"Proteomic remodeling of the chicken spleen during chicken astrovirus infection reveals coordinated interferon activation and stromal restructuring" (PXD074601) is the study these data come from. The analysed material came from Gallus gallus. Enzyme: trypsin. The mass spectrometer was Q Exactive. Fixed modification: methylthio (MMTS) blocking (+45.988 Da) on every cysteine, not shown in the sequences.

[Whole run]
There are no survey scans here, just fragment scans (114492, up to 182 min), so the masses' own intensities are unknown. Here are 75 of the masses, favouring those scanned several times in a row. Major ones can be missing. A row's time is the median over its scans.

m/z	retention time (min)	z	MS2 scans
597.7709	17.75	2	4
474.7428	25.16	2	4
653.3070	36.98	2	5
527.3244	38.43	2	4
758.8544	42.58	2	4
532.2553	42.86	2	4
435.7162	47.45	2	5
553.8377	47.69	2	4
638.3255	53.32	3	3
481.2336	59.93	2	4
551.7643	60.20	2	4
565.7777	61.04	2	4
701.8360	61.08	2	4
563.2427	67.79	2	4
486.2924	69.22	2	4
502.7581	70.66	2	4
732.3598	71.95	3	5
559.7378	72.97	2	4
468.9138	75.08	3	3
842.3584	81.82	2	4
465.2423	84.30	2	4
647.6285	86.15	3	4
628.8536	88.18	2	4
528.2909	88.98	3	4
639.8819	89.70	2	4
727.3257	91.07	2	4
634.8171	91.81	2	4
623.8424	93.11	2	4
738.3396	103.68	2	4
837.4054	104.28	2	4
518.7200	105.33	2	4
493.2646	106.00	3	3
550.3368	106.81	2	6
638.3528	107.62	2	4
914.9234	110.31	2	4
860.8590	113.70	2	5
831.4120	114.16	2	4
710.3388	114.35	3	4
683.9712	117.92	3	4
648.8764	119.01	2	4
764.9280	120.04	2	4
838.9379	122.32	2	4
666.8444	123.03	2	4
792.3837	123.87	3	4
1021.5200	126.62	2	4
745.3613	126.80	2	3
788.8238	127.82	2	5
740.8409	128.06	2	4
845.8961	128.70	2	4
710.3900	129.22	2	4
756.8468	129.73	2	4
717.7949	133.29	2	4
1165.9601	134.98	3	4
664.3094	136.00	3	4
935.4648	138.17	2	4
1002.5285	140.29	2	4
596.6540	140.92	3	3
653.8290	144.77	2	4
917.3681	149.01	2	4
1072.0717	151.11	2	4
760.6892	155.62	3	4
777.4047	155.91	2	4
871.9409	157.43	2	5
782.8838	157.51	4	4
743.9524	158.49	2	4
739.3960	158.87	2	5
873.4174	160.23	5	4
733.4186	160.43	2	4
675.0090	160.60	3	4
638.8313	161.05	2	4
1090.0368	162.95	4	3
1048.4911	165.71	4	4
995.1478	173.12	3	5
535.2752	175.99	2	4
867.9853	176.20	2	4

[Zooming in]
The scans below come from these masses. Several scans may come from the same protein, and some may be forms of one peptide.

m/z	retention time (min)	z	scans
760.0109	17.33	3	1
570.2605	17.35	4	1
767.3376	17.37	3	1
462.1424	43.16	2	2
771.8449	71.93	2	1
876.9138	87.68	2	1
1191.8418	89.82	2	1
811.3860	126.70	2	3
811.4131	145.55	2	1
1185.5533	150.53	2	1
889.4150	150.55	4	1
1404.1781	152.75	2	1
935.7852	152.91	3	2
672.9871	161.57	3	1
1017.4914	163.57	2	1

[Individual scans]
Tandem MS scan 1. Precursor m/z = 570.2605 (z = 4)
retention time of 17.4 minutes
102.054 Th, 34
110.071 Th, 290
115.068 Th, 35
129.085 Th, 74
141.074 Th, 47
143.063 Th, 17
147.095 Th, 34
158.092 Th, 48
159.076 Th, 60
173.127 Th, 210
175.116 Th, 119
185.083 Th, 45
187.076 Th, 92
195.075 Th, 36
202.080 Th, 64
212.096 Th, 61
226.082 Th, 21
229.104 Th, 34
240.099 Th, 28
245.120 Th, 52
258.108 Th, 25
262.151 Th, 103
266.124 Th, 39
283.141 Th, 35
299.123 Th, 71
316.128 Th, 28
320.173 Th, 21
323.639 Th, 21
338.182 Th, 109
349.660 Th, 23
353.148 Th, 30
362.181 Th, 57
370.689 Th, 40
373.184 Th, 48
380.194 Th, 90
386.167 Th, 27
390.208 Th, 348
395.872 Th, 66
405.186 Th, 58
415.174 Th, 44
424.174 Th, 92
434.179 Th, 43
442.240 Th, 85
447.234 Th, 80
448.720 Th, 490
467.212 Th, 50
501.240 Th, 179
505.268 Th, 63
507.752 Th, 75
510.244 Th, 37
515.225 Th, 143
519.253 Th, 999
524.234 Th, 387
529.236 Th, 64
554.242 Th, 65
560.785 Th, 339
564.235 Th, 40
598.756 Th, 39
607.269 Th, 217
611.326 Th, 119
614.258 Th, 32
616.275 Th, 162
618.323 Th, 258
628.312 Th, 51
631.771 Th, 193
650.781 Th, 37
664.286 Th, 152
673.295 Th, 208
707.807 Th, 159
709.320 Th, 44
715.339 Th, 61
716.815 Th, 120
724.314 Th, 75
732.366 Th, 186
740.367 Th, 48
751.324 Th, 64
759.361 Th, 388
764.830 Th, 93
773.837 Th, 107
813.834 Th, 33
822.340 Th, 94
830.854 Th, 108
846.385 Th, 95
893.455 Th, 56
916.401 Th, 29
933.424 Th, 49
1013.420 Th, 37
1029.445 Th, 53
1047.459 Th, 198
Matched peaks: 175.116 [y1]; 262.151 [y2]; 390.208 [y3]; 519.253 [y4]; 618.323 [y5]; 732.366 [y6]; 338.182 [b3]; 709.320 [b6]; 846.385 [b7]; 933.424 [b8]; 467.212 [b8(2+)]; 1047.459 [b9]; 524.234 [b9(2+)]; 616.275 [b11(2+)]; 673.295 [b12(2+)]; 716.815 [b13(2+)]; 773.837 [b14(2+)]; 830.854 [b15(2+)]; 554.242 [b15(3+)]; 158.092 [y1-17]; 245.120 [y2-17]; 373.184 [y3-17]; 501.240 [y4-18]; 715.339 [y6-17]; 320.173 [b3-18]; 916.401 [b8-17]; 1029.445 [b9-18]; 515.225 [b9-18(2+)]; 607.269 [b11-18(2+)]; 664.286 [b12-18(2+)]; 707.807 [b13-18(2+)]; 764.830 [b14-18(2+)]; 822.340 [b15-17(2+)]; 173.127 [a2]; 240.099 [int(EQ-18)]; 258.108 [int(EQ)]; 266.124 [int(HQ)]; 386.167 [int(SNPS)]; 102.054 [imm E]; 110.071 [imm H]
Best hit: TVHQQDHSNPSNSNNVEQSR
Probability: 0.99
Also possible: none found
From: UBX domain-containing protein 4 (UBXN4, A0A8V0Z4X3)

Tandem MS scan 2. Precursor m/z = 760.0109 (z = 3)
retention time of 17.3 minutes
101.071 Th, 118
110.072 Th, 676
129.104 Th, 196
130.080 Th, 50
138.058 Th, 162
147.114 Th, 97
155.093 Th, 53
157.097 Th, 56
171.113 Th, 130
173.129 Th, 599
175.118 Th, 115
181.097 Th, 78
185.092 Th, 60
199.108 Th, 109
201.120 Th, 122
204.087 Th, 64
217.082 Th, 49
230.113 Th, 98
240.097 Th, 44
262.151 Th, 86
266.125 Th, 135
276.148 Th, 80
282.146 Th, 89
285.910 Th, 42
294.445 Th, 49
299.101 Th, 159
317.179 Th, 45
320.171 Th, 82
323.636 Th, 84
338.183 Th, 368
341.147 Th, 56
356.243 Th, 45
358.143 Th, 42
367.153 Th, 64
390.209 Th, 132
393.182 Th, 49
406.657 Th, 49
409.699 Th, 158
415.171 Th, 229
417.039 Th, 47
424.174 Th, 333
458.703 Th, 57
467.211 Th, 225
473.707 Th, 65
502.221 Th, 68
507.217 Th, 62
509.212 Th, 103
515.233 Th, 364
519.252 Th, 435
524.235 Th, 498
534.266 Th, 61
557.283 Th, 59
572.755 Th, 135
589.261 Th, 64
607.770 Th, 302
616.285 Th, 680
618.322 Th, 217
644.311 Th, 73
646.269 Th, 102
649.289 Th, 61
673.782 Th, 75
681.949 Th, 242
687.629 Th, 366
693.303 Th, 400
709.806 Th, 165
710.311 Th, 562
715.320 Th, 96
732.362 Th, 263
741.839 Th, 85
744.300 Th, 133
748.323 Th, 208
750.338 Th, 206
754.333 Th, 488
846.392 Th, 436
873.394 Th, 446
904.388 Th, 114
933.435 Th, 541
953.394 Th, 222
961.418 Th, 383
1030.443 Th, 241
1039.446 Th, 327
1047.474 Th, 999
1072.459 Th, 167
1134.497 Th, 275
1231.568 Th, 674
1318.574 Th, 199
Same neutral mass as scan 1, in a different charge state and at about the same time. Shared peaks include scan 1's b9(2+), b11(2+), y1, y2, y3, y4, y5 and y6.
Matched peaks: 175.118 [y1]; 262.151 [y2]; 390.209 [y3]; 519.252 [y4]; 618.322 [y5]; 732.362 [y6]; 1134.497 [y10]; 1039.446 [y18(2+)]; 693.303 [y18(3+)]; 201.120 [b2]; 338.183 [b3]; 846.392 [b7]; 933.435 [b8]; 467.211 [b8(2+)]; 1047.474 [b9]; 524.235 [b9(2+)]; 572.755 [b10(2+)]; 1231.568 [b11]; 616.285 [b11(2+)]; 502.221 [y4-17]; 320.171 [b3-18]; 458.703 [b8-17(2+)]; 1030.443 [b9-17]; 515.233 [b9-18(2+)]; 607.770 [b11-17(2+)]; 173.129 [a2]; 754.333 [precursor-17(3+)]; 157.097 [int(PS-28)]; 185.092 [int(PS)]; 266.125 [int(HQ)]; 509.212 [int(HQQD)]; 101.071 [imm Q]; 110.072 [imm H]
Best hit: TVHQQDHSNPSNSNNVEQSR
Probability: 0.99
Also possible: none found
From: UBX domain-containing protein 4 (UBXN4, A0A8V0Z4X3)

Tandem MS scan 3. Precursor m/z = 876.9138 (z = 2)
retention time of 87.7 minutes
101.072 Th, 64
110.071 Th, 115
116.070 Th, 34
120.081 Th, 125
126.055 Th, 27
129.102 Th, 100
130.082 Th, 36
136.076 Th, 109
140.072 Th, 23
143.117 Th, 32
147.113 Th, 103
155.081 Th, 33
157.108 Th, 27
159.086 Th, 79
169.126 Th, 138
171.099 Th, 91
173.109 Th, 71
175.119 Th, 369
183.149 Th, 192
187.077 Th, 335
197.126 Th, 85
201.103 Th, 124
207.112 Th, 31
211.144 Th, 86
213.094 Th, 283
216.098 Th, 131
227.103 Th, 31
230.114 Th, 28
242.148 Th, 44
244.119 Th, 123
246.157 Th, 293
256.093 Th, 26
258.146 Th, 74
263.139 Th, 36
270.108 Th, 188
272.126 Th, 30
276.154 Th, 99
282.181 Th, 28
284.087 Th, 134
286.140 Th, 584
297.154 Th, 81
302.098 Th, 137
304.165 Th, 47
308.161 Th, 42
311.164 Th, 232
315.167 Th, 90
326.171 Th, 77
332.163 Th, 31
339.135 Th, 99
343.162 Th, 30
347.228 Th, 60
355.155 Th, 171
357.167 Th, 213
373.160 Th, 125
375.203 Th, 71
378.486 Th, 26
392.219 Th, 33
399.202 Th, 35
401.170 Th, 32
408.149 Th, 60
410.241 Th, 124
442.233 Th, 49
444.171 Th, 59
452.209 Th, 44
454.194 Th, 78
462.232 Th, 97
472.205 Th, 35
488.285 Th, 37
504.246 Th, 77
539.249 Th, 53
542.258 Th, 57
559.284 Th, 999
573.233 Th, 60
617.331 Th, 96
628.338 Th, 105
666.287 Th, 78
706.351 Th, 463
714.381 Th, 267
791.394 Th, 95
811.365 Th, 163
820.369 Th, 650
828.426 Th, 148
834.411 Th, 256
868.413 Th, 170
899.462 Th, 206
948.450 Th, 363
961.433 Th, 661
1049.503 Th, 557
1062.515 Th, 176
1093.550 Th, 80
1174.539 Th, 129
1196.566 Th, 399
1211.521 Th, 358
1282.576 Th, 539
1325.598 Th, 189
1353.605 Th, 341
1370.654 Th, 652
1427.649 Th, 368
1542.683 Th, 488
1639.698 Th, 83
Matched peaks: 175.119 [y1]; 246.157 [y2]; 375.203 [y3]; 462.232 [y4]; 559.284 [y5]; 706.351 [y6]; 834.411 [y7]; 948.450 [y8]; 1049.503 [y9]; 1196.566 [y10]; 1427.649 [y13]; 1542.683 [y14]; 820.369 [y15(2+)]; 211.144 [b2]; 326.171 [b3]; 157.108 [y1-18]; 542.258 [y5-17]; 1353.605 [y12-17]; 811.365 [y15-18(2+)]; 308.161 [b3-18]; 452.209 [b5-18]; 539.249 [b6-18]; 183.149 [a2]; 216.098 [int(TN)]; 270.108 [int(PDG)]; 332.163 [int(FPS)]; 444.171 [int(PDGSS)]; 101.072 [imm Q]; 120.081 [imm F]
Best hit: LPDGSSFTNQFPSEAR
Probability: 0.99
Also possible: none found
From: UBX domain-containing protein 4 (UBXN4, A0A8V0Z4X3)

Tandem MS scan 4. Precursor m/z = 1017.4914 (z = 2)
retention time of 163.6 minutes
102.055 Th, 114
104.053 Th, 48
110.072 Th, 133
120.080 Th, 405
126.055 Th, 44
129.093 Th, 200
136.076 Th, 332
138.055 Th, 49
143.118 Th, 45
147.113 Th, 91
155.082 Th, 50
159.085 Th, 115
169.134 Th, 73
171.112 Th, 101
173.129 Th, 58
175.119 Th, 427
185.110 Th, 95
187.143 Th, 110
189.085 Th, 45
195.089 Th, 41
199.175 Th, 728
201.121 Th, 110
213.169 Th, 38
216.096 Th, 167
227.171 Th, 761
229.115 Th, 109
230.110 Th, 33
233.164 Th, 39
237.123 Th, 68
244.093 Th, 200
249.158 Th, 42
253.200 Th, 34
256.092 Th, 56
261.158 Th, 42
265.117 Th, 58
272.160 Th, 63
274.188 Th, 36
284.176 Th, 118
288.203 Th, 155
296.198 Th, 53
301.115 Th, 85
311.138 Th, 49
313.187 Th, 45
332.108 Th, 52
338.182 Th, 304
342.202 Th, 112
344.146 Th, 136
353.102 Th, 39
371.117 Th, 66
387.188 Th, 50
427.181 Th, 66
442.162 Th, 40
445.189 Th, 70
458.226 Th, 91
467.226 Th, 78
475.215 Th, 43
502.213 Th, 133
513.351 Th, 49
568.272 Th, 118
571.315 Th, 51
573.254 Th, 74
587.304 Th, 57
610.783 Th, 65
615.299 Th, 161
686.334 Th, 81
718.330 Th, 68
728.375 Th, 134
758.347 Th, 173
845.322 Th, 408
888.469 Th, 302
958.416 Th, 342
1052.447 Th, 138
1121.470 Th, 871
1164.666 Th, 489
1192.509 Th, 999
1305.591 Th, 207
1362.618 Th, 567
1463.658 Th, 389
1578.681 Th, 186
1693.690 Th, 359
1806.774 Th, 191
Matched peaks: 175.119 [y1]; 467.226 [y3]; 568.272 [y4]; 845.322 [y6]; 958.416 [y7]; 1121.470 [y8]; 1192.509 [y9]; 1305.591 [y10]; 1362.618 [y11]; 1463.658 [y12]; 1578.681 [y13]; 1693.690 [y14]; 1806.774 [y15]; 728.375 [b7]; 143.118 [int(GL-28)]; 171.112 [int(GL)]; 230.110 [int(QT)]; 237.123 [int(TY-28)]; 265.117 [int(TY)]; 272.160 [int(TGL)]; 332.108 [int(DDT)]; 342.202 [int(LLD)]; 344.146 [int(LDD)]; 387.188 [int(DTGL)]; 445.189 [int(LDDT)]; 102.055 [imm E]; 136.076 [imm Y]
Best hit: ILLDDTGLAYICQTYER with an M+1 precursor
Probability: 0.99
Also possible: none found
From: CCR4-NOT transcription complex subunit 9 (CNOT9, A0A8V0ZJK7)

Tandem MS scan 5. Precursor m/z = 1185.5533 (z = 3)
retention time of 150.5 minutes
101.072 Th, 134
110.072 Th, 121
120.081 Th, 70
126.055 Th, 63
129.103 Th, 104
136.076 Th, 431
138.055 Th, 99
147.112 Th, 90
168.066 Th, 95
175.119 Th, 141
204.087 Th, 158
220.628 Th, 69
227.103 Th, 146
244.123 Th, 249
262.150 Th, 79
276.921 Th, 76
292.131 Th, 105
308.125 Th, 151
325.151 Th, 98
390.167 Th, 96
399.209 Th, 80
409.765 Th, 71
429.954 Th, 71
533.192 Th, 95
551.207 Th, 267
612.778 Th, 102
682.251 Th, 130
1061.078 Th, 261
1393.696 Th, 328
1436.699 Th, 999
Matched peaks: 175.119 [y1]; 262.150 [y2]; 399.209 [y3]; 1393.696 [y12]; 1436.699 [y24(2+)]; 308.125 [b3]; 551.207 [b5]; 682.251 [b6]; 533.192 [b5-18]; 227.103 [int(PE)]; 390.167 [int(PEY)]; 101.072 [imm Q]; 110.072 [imm H]; 120.081 [imm F]; 136.076 [imm Y]
Best hit: SGYQDMPEYENFHHLLQAPIDDAQEILHSR with an M+1 precursor
Probability: 0.60
Also possible: other (0.40)
From: Protein transport protein SEC23 (SEC23A, A0A1D5P0E2), if the peptide is right

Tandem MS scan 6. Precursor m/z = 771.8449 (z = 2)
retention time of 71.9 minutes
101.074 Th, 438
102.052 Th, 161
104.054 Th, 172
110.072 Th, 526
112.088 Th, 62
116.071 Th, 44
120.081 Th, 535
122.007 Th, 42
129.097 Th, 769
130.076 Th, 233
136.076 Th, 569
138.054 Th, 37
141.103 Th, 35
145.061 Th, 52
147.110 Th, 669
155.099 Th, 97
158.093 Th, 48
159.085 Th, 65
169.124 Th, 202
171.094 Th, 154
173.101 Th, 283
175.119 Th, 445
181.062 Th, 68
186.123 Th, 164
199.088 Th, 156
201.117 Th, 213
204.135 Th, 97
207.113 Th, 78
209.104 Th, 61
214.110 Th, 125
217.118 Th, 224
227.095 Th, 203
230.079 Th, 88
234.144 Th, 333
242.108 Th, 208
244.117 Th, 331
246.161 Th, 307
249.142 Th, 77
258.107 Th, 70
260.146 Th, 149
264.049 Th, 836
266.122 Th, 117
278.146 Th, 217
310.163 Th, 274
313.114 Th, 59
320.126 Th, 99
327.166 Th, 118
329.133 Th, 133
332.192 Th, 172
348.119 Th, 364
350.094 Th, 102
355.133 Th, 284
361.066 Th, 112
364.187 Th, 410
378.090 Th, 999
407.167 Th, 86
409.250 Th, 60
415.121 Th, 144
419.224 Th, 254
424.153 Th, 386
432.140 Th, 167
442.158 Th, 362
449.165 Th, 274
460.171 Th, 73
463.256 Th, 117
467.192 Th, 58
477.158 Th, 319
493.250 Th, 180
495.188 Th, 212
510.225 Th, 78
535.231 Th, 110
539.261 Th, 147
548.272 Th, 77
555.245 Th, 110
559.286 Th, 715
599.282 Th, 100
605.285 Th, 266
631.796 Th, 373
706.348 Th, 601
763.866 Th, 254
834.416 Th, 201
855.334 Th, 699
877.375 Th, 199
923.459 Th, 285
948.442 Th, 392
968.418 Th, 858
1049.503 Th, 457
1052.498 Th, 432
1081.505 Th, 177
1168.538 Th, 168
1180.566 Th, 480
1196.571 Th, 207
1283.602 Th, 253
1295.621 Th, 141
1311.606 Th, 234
Against scan 3, the neutral mass is about 210.14 Da lighter. Shared peaks include scan 3's y1, y5, y6, y7, y8, y9 and y10.
Matched peaks: 175.119 [y1]; 559.286 [y5]; 706.348 [y6]; 834.416 [y7]; 948.442 [y8]; 1049.503 [y9]; 1196.571 [y10]; 1283.602 [y11]; 158.093 [y1-17]; 145.061 [a2]; 112.088 [imm R-17]; 120.081 [imm F]
Best hit: DGSSFTNQFPSEAR
Probability: 0.99
Also possible: none found
From: UBX domain-containing protein 4 (UBXN4, A0A8V0Z4X3)

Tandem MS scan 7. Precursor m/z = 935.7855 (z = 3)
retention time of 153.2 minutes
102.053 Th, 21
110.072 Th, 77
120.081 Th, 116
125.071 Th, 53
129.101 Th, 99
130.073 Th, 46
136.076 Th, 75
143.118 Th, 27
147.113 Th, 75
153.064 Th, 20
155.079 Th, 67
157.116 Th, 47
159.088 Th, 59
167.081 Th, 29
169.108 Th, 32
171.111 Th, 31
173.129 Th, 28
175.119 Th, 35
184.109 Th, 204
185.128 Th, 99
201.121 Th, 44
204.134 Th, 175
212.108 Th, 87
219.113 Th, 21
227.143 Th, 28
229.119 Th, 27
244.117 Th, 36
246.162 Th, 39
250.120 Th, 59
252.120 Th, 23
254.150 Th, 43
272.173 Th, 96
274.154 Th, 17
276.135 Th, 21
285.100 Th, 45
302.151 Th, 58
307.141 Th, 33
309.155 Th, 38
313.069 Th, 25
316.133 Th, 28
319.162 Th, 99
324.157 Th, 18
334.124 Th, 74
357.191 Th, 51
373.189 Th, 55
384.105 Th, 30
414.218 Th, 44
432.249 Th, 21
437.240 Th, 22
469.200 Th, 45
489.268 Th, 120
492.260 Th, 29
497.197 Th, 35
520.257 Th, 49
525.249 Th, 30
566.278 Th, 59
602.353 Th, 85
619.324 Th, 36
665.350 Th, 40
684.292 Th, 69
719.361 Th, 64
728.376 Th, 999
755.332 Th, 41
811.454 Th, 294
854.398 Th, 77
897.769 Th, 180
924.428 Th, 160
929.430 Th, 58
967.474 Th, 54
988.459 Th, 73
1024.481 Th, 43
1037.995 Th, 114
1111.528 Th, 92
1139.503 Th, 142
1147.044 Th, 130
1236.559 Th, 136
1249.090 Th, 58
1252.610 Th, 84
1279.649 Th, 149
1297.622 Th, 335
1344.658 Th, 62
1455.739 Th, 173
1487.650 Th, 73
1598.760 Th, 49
Matched peaks: 147.113 [y1]; 204.134 [y2]; 319.162 [y3]; 432.249 [y4]; 489.268 [y5]; 602.353 [y6]; 1455.739 [y14]; 728.376 [y14(2+)]; 988.459 [y18(2+)]; 1037.995 [y19(2+)]; 1111.528 [y20(2+)]; 1147.044 [y21(2+)]; 1249.090 [y23(2+)]; 1297.622 [y24(2+)]; 897.769 [y25(3+)]; 309.155 [b3]; 129.101 [y1-18]; 719.361 [y14-18(2+)]; 566.278 [b6-18]; 184.109 [a2]; 143.118 [int(AV-28)]; 155.079 [int(PG)]; 171.111 [int(AV)]; 219.113 [int(FA)]; 229.119 [int(VE)]; 276.135 [int(GFA)]; 302.151 [int(PGF)]; 373.189 [int(PGFA)]; 520.257 [int(PGFAF)]; 619.324 [int(PGFAFV)]; 684.292 [int(PRDAED)]; 120.081 [imm F]
Best hit: NPPGFAFVEFEDPRDAEDAVLGLDGK
Probability: 0.99
Also possible: none found
From: a variant or close relative of Serine/arginine-rich splicing factor 7 (SRSF7, A0A1D5PX32)

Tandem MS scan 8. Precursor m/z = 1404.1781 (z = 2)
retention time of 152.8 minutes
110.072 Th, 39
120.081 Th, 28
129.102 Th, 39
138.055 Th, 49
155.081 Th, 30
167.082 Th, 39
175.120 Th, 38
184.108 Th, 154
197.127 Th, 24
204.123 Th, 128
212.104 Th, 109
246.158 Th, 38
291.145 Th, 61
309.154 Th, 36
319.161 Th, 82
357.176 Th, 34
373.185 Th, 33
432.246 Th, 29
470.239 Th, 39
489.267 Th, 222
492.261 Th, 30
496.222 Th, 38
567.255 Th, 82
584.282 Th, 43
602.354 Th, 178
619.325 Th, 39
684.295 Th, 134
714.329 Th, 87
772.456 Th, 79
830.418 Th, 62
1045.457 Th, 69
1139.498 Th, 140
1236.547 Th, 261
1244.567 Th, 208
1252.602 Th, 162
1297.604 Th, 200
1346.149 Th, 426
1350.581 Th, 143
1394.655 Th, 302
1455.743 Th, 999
Matched peaks: 319.161 [y3]; 432.246 [y4]; 489.267 [y5]; 602.354 [y6]; 772.456 [y8]; 1455.743 [y14]; 1346.149 [y25(2+)]; 212.104 [b2]; 309.154 [b3]; 584.282 [b6]; 830.418 [b8]; 129.102 [y1-18]; 291.145 [b3-18]; 496.222 [b5-17]; 567.255 [b6-17]; 714.329 [b7-17]; 184.108 [a2]; 1394.655 [precursor-17(2+)]; 155.081 [int(PG)]; 373.185 [int(PGFA)]; 470.239 [int(PPGFA)]; 619.325 [int(PGFAFV)]; 684.295 [int(PRDAED)]; 120.081 [imm F]
Best hit: NPPGFAFVEFEDPRDAEDAVLGLDGK with an M+2 precursor
Probability: 0.90
Also possible: none found
From: a variant or close relative of Serine/arginine-rich splicing factor 7 (SRSF7, A0A1D5PX32)

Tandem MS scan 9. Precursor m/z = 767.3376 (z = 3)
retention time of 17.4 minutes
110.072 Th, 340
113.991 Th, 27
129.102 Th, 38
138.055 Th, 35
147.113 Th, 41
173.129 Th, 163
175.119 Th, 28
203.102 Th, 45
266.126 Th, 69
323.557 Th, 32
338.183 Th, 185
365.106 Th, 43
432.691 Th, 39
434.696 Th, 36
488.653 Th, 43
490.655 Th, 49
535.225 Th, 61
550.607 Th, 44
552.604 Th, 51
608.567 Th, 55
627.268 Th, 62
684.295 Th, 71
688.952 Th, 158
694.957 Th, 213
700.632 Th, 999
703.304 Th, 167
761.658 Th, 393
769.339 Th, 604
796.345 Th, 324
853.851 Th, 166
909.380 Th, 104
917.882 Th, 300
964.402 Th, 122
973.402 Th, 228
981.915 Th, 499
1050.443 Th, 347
Against scan 2, the neutral mass is about 21.98 Da heavier. Recurring here: that scan's b3 and y1. Shifted by that mass, divided by the ion's charge: scan 2's y18(2+) to 1050.443, y18(3+) to 700.632.
Matched peaks: 175.119 [y1]; 434.696 [y7(2+)]; 535.225 [y9(2+)]; 627.268 [y11(2+)]; 684.295 [y12(2+)]; 796.345 [y14(2+)]; 853.851 [y15(2+)]; 917.882 [y16(2+)]; 981.915 [y17(2+)]; 1050.443 [y18(2+)]; 700.632 [y18(3+)]; 338.183 [b3]; 909.380 [y16-17(2+)]; 973.402 [y17-17(2+)]; 173.129 [a2]; 761.658 [precursor-17(3+)]; 266.126 [int(HQ)]; 110.072 [imm H]
Best hit: TVHQQDHSNPSNSNNVEQSR + a sodium ion in place of a proton (+21.982 Da) (site open)
Probability: 0.90
Also possible: none found
From: UBX domain-containing protein 4 (UBXN4, A0A8V0Z4X3)

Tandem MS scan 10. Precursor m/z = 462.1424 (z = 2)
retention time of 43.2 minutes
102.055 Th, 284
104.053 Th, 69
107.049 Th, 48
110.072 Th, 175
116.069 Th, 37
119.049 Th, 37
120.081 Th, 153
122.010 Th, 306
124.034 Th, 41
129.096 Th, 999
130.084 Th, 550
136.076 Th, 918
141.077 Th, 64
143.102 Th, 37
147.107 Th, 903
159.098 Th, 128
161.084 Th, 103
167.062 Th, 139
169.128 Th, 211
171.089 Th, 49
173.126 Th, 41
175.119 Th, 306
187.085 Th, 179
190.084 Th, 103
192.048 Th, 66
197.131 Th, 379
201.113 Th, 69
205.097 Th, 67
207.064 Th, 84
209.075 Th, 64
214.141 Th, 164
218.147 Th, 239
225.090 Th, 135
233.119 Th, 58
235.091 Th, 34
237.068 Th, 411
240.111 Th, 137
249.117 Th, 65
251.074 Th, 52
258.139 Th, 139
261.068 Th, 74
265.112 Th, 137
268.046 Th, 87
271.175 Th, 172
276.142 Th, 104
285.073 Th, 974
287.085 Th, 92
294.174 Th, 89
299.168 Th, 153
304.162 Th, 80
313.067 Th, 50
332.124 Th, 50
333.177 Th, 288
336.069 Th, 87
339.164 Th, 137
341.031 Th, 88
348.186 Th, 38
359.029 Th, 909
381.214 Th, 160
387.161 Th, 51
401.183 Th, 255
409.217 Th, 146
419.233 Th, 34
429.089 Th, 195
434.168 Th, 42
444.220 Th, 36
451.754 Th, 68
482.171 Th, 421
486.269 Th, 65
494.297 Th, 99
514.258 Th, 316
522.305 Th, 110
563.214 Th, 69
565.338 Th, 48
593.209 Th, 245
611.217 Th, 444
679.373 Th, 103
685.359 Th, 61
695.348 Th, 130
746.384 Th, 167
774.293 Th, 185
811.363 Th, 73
Matched peaks: 333.177 [y3]; 482.171 [y4]; 611.217 [y5]; 774.293 [y6]; 313.067 [b2]; 130.084 [y1-17]; 593.209 [y5-18]; 122.010 [a1]; 285.073 [a2]; 336.069 [int(ECG)]; 102.055 [imm E]; 136.076 [imm Y]
Best hit: CYECGEK
Probability: 0.98
Also possible: none found
From: Serine/arginine-rich splicing factor 7 (SRSF7, A0A1D5PX32)

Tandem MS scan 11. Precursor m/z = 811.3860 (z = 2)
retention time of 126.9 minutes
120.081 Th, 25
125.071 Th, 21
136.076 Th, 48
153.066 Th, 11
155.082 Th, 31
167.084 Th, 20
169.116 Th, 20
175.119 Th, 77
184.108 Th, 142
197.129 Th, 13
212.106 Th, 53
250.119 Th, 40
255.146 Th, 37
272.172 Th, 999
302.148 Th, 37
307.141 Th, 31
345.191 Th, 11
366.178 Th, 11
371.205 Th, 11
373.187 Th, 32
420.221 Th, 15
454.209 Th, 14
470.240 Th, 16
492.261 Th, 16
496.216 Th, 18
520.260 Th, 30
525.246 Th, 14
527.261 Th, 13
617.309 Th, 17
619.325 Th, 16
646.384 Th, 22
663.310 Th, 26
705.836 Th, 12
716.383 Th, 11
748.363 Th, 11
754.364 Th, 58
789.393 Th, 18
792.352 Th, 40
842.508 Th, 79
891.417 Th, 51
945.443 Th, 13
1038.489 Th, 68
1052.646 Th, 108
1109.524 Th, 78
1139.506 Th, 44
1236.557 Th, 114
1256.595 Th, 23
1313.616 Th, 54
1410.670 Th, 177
Matched peaks: 175.119 [y1]; 272.172 [y2]; 663.310 [y5]; 792.352 [y6]; 891.417 [y7]; 1038.489 [y8]; 1109.524 [y9]; 1256.595 [y10]; 1313.616 [y11]; 1410.670 [y12]; 705.836 [y12(2+)]; 754.364 [y13(2+)]; 212.106 [b2]; 366.178 [b4]; 255.146 [y2-17]; 496.216 [b5-17]; 184.108 [a2]; 155.082 [int(PG)]; 302.148 [int(PGF)]; 373.187 [int(PGFA)]; 470.240 [int(PPGFA)]; 617.309 [int(PPGFAF)]; 619.325 [int(PGFAFV)]; 120.081 [imm F]
Best hit: NPPGFAFVEFEDPR
Probability: 0.99
Also possible: none found
From: Serine/arginine-rich splicing factor 7 (SRSF7, A0A1D5PX32)

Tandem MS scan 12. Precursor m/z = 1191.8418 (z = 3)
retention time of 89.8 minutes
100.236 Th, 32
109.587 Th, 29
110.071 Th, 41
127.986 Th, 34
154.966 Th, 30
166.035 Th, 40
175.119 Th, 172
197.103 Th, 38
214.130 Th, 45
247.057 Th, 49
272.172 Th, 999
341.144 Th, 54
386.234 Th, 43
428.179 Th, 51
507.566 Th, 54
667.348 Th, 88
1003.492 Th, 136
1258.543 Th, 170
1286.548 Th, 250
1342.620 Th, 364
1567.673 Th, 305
Matched peaks: 175.119 [y1]; 272.172 [y2]; 1342.620 [y12]; 214.130 [b2]; 667.348 [b6]; 1286.548 [b12]; 1567.673 [y15-18]; 197.103 [b2-17]; 247.057 [int(PC)]; 341.144 [int(ENP)]; 428.179 [int(PSDGA)]
Best hit: GRPLENPCQSSAPCPSSPSDGAPENVQSTAEDPR with an M+1 precursor
Probability: 0.60
Also possible: other (0.40)
From: UBX domain-containing protein 4 (UBXN4, A0A8V0Z4X3), if the peptide is right

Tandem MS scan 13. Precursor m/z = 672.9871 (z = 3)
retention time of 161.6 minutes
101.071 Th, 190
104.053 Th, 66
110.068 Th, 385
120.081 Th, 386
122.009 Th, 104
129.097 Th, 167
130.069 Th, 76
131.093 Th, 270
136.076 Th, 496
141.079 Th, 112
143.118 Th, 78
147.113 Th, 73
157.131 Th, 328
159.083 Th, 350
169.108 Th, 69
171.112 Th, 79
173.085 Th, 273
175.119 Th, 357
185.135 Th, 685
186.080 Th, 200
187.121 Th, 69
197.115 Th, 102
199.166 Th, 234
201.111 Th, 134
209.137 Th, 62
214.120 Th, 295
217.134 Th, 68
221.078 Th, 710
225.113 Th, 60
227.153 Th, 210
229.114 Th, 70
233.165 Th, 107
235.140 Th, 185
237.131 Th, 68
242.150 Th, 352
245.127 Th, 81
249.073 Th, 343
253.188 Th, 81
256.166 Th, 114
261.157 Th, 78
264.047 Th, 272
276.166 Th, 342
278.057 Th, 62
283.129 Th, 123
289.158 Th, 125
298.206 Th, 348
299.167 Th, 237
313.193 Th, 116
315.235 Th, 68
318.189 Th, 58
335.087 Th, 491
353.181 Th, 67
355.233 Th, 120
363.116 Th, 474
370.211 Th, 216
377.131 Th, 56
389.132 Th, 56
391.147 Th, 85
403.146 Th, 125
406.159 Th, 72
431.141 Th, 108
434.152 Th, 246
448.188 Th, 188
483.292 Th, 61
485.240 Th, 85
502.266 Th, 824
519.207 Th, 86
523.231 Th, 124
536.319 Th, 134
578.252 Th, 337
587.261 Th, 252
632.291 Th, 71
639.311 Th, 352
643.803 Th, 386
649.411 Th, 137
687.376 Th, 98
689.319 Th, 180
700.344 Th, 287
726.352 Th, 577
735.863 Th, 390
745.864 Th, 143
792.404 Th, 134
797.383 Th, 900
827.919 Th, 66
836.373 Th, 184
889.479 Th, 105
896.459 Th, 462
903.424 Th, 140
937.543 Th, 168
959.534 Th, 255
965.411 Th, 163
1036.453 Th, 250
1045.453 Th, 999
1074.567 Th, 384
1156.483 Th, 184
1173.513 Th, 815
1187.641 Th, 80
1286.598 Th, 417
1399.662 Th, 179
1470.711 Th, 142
Matched peaks: 175.119 [y1]; 276.166 [y2]; 502.266 [y4]; 726.352 [y6]; 797.383 [y7]; 896.459 [y8]; 1045.453 [y9]; 523.231 [y9(2+)]; 1173.513 [y10]; 587.261 [y10(2+)]; 1286.598 [y11]; 643.803 [y11(2+)]; 700.344 [y12(2+)]; 1470.711 [y13]; 735.863 [y13(2+)]; 792.404 [y14(2+)]; 827.919 [y15(2+)]; 249.073 [b2]; 363.116 [b3]; 434.152 [b4]; 485.240 [y4-17]; 1156.483 [y10-17]; 578.252 [y10-18(2+)]; 221.078 [a2]; 406.159 [a4]; 143.118 [int(VA-28)]; 171.112 [int(VA)]; 242.150 [int(LQ)]; 256.166 [int(ALA)]; 264.047 [int(CN)]; 335.087 [int(CNA)]; 355.233 [int(LLQ)]; 370.211 [int(NALA)]; 377.131 [int(QCV)]; 391.147 [int(LQC)]; 101.071 [imm Q]
Best hit: VCNALALLQCVASHPETR
Probability: 0.99
Also possible: none found
From: CCR4-NOT transcription complex subunit 9 (CNOT9, A0A8V0ZJK7)

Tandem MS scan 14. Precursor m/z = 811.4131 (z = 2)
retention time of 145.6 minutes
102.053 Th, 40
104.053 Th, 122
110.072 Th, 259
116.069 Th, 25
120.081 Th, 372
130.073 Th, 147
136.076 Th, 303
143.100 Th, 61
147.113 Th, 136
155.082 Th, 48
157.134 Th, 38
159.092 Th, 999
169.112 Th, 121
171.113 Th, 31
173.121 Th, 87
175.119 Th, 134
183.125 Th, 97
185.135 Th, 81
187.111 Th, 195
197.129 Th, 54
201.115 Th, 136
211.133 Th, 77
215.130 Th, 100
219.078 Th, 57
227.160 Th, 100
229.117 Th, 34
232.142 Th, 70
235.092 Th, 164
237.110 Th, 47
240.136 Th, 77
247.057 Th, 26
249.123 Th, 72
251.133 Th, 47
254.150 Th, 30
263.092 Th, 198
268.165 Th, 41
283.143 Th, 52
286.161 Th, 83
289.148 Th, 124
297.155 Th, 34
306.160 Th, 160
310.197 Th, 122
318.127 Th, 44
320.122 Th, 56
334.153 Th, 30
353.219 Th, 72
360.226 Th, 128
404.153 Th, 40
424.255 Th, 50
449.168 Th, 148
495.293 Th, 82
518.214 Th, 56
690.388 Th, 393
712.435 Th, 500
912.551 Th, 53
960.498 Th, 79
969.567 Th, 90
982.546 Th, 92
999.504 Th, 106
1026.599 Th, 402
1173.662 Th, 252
Matched peaks: 147.113 [y1]; 360.226 [y4]; 712.435 [y8]; 912.551 [y10]; 969.567 [y11]; 1026.599 [y12]; 1173.662 [y13]; 263.092 [b2]; 449.168 [b3]; 235.092 [a2]; 240.136 [int(PAA)]; 306.160 [int(WF-28)]; 318.127 [int(MW)]; 334.153 [int(WF)]; 353.219 [int(IPAA)]; 424.255 [int(PAAIA)]; 495.293 [int(PAAIAA)]; 104.053 [imm M]; 120.081 [imm F]; 159.092 [imm W]
Best hit: MMWFGGSIPAAIAAAK
Probability: 0.99
Also possible: none found
From: UBX domain-containing protein 4 (UBXN4, A0A8V0Z4X3)

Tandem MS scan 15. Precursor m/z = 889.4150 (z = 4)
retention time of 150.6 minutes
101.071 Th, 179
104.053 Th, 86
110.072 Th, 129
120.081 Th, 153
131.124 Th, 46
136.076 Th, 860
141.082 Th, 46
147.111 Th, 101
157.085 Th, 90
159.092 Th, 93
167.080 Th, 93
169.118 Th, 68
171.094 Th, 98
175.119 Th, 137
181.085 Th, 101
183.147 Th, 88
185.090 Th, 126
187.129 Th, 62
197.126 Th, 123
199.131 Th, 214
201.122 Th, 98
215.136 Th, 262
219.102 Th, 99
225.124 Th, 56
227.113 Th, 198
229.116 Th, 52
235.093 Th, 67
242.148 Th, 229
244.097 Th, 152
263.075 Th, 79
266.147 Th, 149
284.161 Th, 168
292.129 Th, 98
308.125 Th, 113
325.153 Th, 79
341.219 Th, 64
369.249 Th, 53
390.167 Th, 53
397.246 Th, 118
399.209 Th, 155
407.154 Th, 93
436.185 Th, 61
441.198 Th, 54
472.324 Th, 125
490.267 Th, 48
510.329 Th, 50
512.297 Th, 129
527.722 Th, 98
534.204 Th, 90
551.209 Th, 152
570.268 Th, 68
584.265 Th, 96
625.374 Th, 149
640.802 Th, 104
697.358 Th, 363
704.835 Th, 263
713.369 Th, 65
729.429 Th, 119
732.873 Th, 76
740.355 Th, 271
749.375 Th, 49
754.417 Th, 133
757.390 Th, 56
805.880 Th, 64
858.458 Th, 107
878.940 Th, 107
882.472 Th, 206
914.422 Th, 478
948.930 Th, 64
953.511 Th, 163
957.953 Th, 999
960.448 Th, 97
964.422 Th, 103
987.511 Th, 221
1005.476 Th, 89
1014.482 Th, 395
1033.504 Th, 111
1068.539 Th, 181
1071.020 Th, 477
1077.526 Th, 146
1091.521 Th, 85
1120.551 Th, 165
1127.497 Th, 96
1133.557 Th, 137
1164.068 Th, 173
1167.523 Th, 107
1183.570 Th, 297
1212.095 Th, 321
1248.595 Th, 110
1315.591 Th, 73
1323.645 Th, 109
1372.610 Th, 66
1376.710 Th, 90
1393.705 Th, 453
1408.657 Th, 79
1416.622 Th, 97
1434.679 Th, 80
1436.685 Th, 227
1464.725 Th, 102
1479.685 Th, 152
Matched peaks: 175.119 [y1]; 399.209 [y3]; 512.297 [y4]; 625.374 [y5]; 754.417 [y6]; 882.472 [y7]; 953.511 [y8]; 1068.539 [y9]; 1183.570 [y10]; 1393.705 [y12]; 697.358 [y12(2+)]; 1464.725 [y13]; 732.873 [y13(2+)]; 1323.645 [y22(2+)]; 1436.685 [y24(2+)]; 308.125 [b3]; 436.185 [b4]; 551.209 [b5]; 390.167 [int(PEY)]; 407.154 [int(YQD)]; 441.198 [int(PIDD)]; 101.071 [imm Q]; 104.053 [imm M]; 110.072 [imm H]; 120.081 [imm F]; 136.076 [imm Y]
Best hit: SGYQDMPEYENFHHLLQAPIDDAQEILHSR with an M+1 precursor
Probability: 0.95
Also possible: none found
From: Protein transport protein SEC23 (SEC23A, A0A1D5P0E2)

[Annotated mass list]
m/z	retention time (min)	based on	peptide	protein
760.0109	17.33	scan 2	TVHQQDHSNPSNSNNVEQSR	UBXN4
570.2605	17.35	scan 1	TVHQQDHSNPSNSNNVEQSR	UBXN4
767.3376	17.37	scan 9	TVHQQDHSNPSNSNNVEQSR + a sodium ion in place of a proton (+21.982 Da) (site open)	UBXN4
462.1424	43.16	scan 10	CYECGEK	SRSF7
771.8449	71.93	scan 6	DGSSFTNQFPSEAR	UBXN4
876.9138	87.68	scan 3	LPDGSSFTNQFPSEAR	UBXN4
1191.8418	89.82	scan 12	GRPLENPCQSSAPCPSSPSDGAPENVQSTAEDPR with an M+1 precursor (uncertain)	UBXN4, if the peptide is right
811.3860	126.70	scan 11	NPPGFAFVEFEDPR	SRSF7
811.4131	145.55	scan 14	MMWFGGSIPAAIAAAK	UBXN4
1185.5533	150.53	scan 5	SGYQDMPEYENFHHLLQAPIDDAQEILHSR with an M+1 precursor (uncertain)	SEC23A, if the peptide is right
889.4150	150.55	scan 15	SGYQDMPEYENFHHLLQAPIDDAQEILHSR with an M+1 precursor	SEC23A
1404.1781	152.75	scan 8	NPPGFAFVEFEDPRDAEDAVLGLDGK with an M+2 precursor	a variant or close relative of SRSF7
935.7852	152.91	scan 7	NPPGFAFVEFEDPRDAEDAVLGLDGK	a variant or close relative of SRSF7
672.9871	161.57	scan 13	VCNALALLQCVASHPETR	CNOT9
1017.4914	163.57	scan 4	ILLDDTGLAYICQTYER with an M+1 precursor	CNOT9

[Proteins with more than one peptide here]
- Scans 1, 2, 3, 6, 9 and 14: 4 peptides of UBX domain-containing protein 4 (UBXN4, A0A8V0Z4X3). These scans cover residues 1-16, 327-342 and 447-466 of its 511 residues. Scan 12 may belong here too.
- Scans 4 and 13: 2 peptides of CCR4-NOT transcription complex subunit 9 (CNOT9, A0A8V0ZJK7). These scans cover residues 90-107 and 189-205 of its 301 residues.
- Scans 7, 8, 10 and 11: 3 peptides of Serine/arginine-rich splicing factor 7 (SRSF7, A0A1D5PX32) or of its close relatives.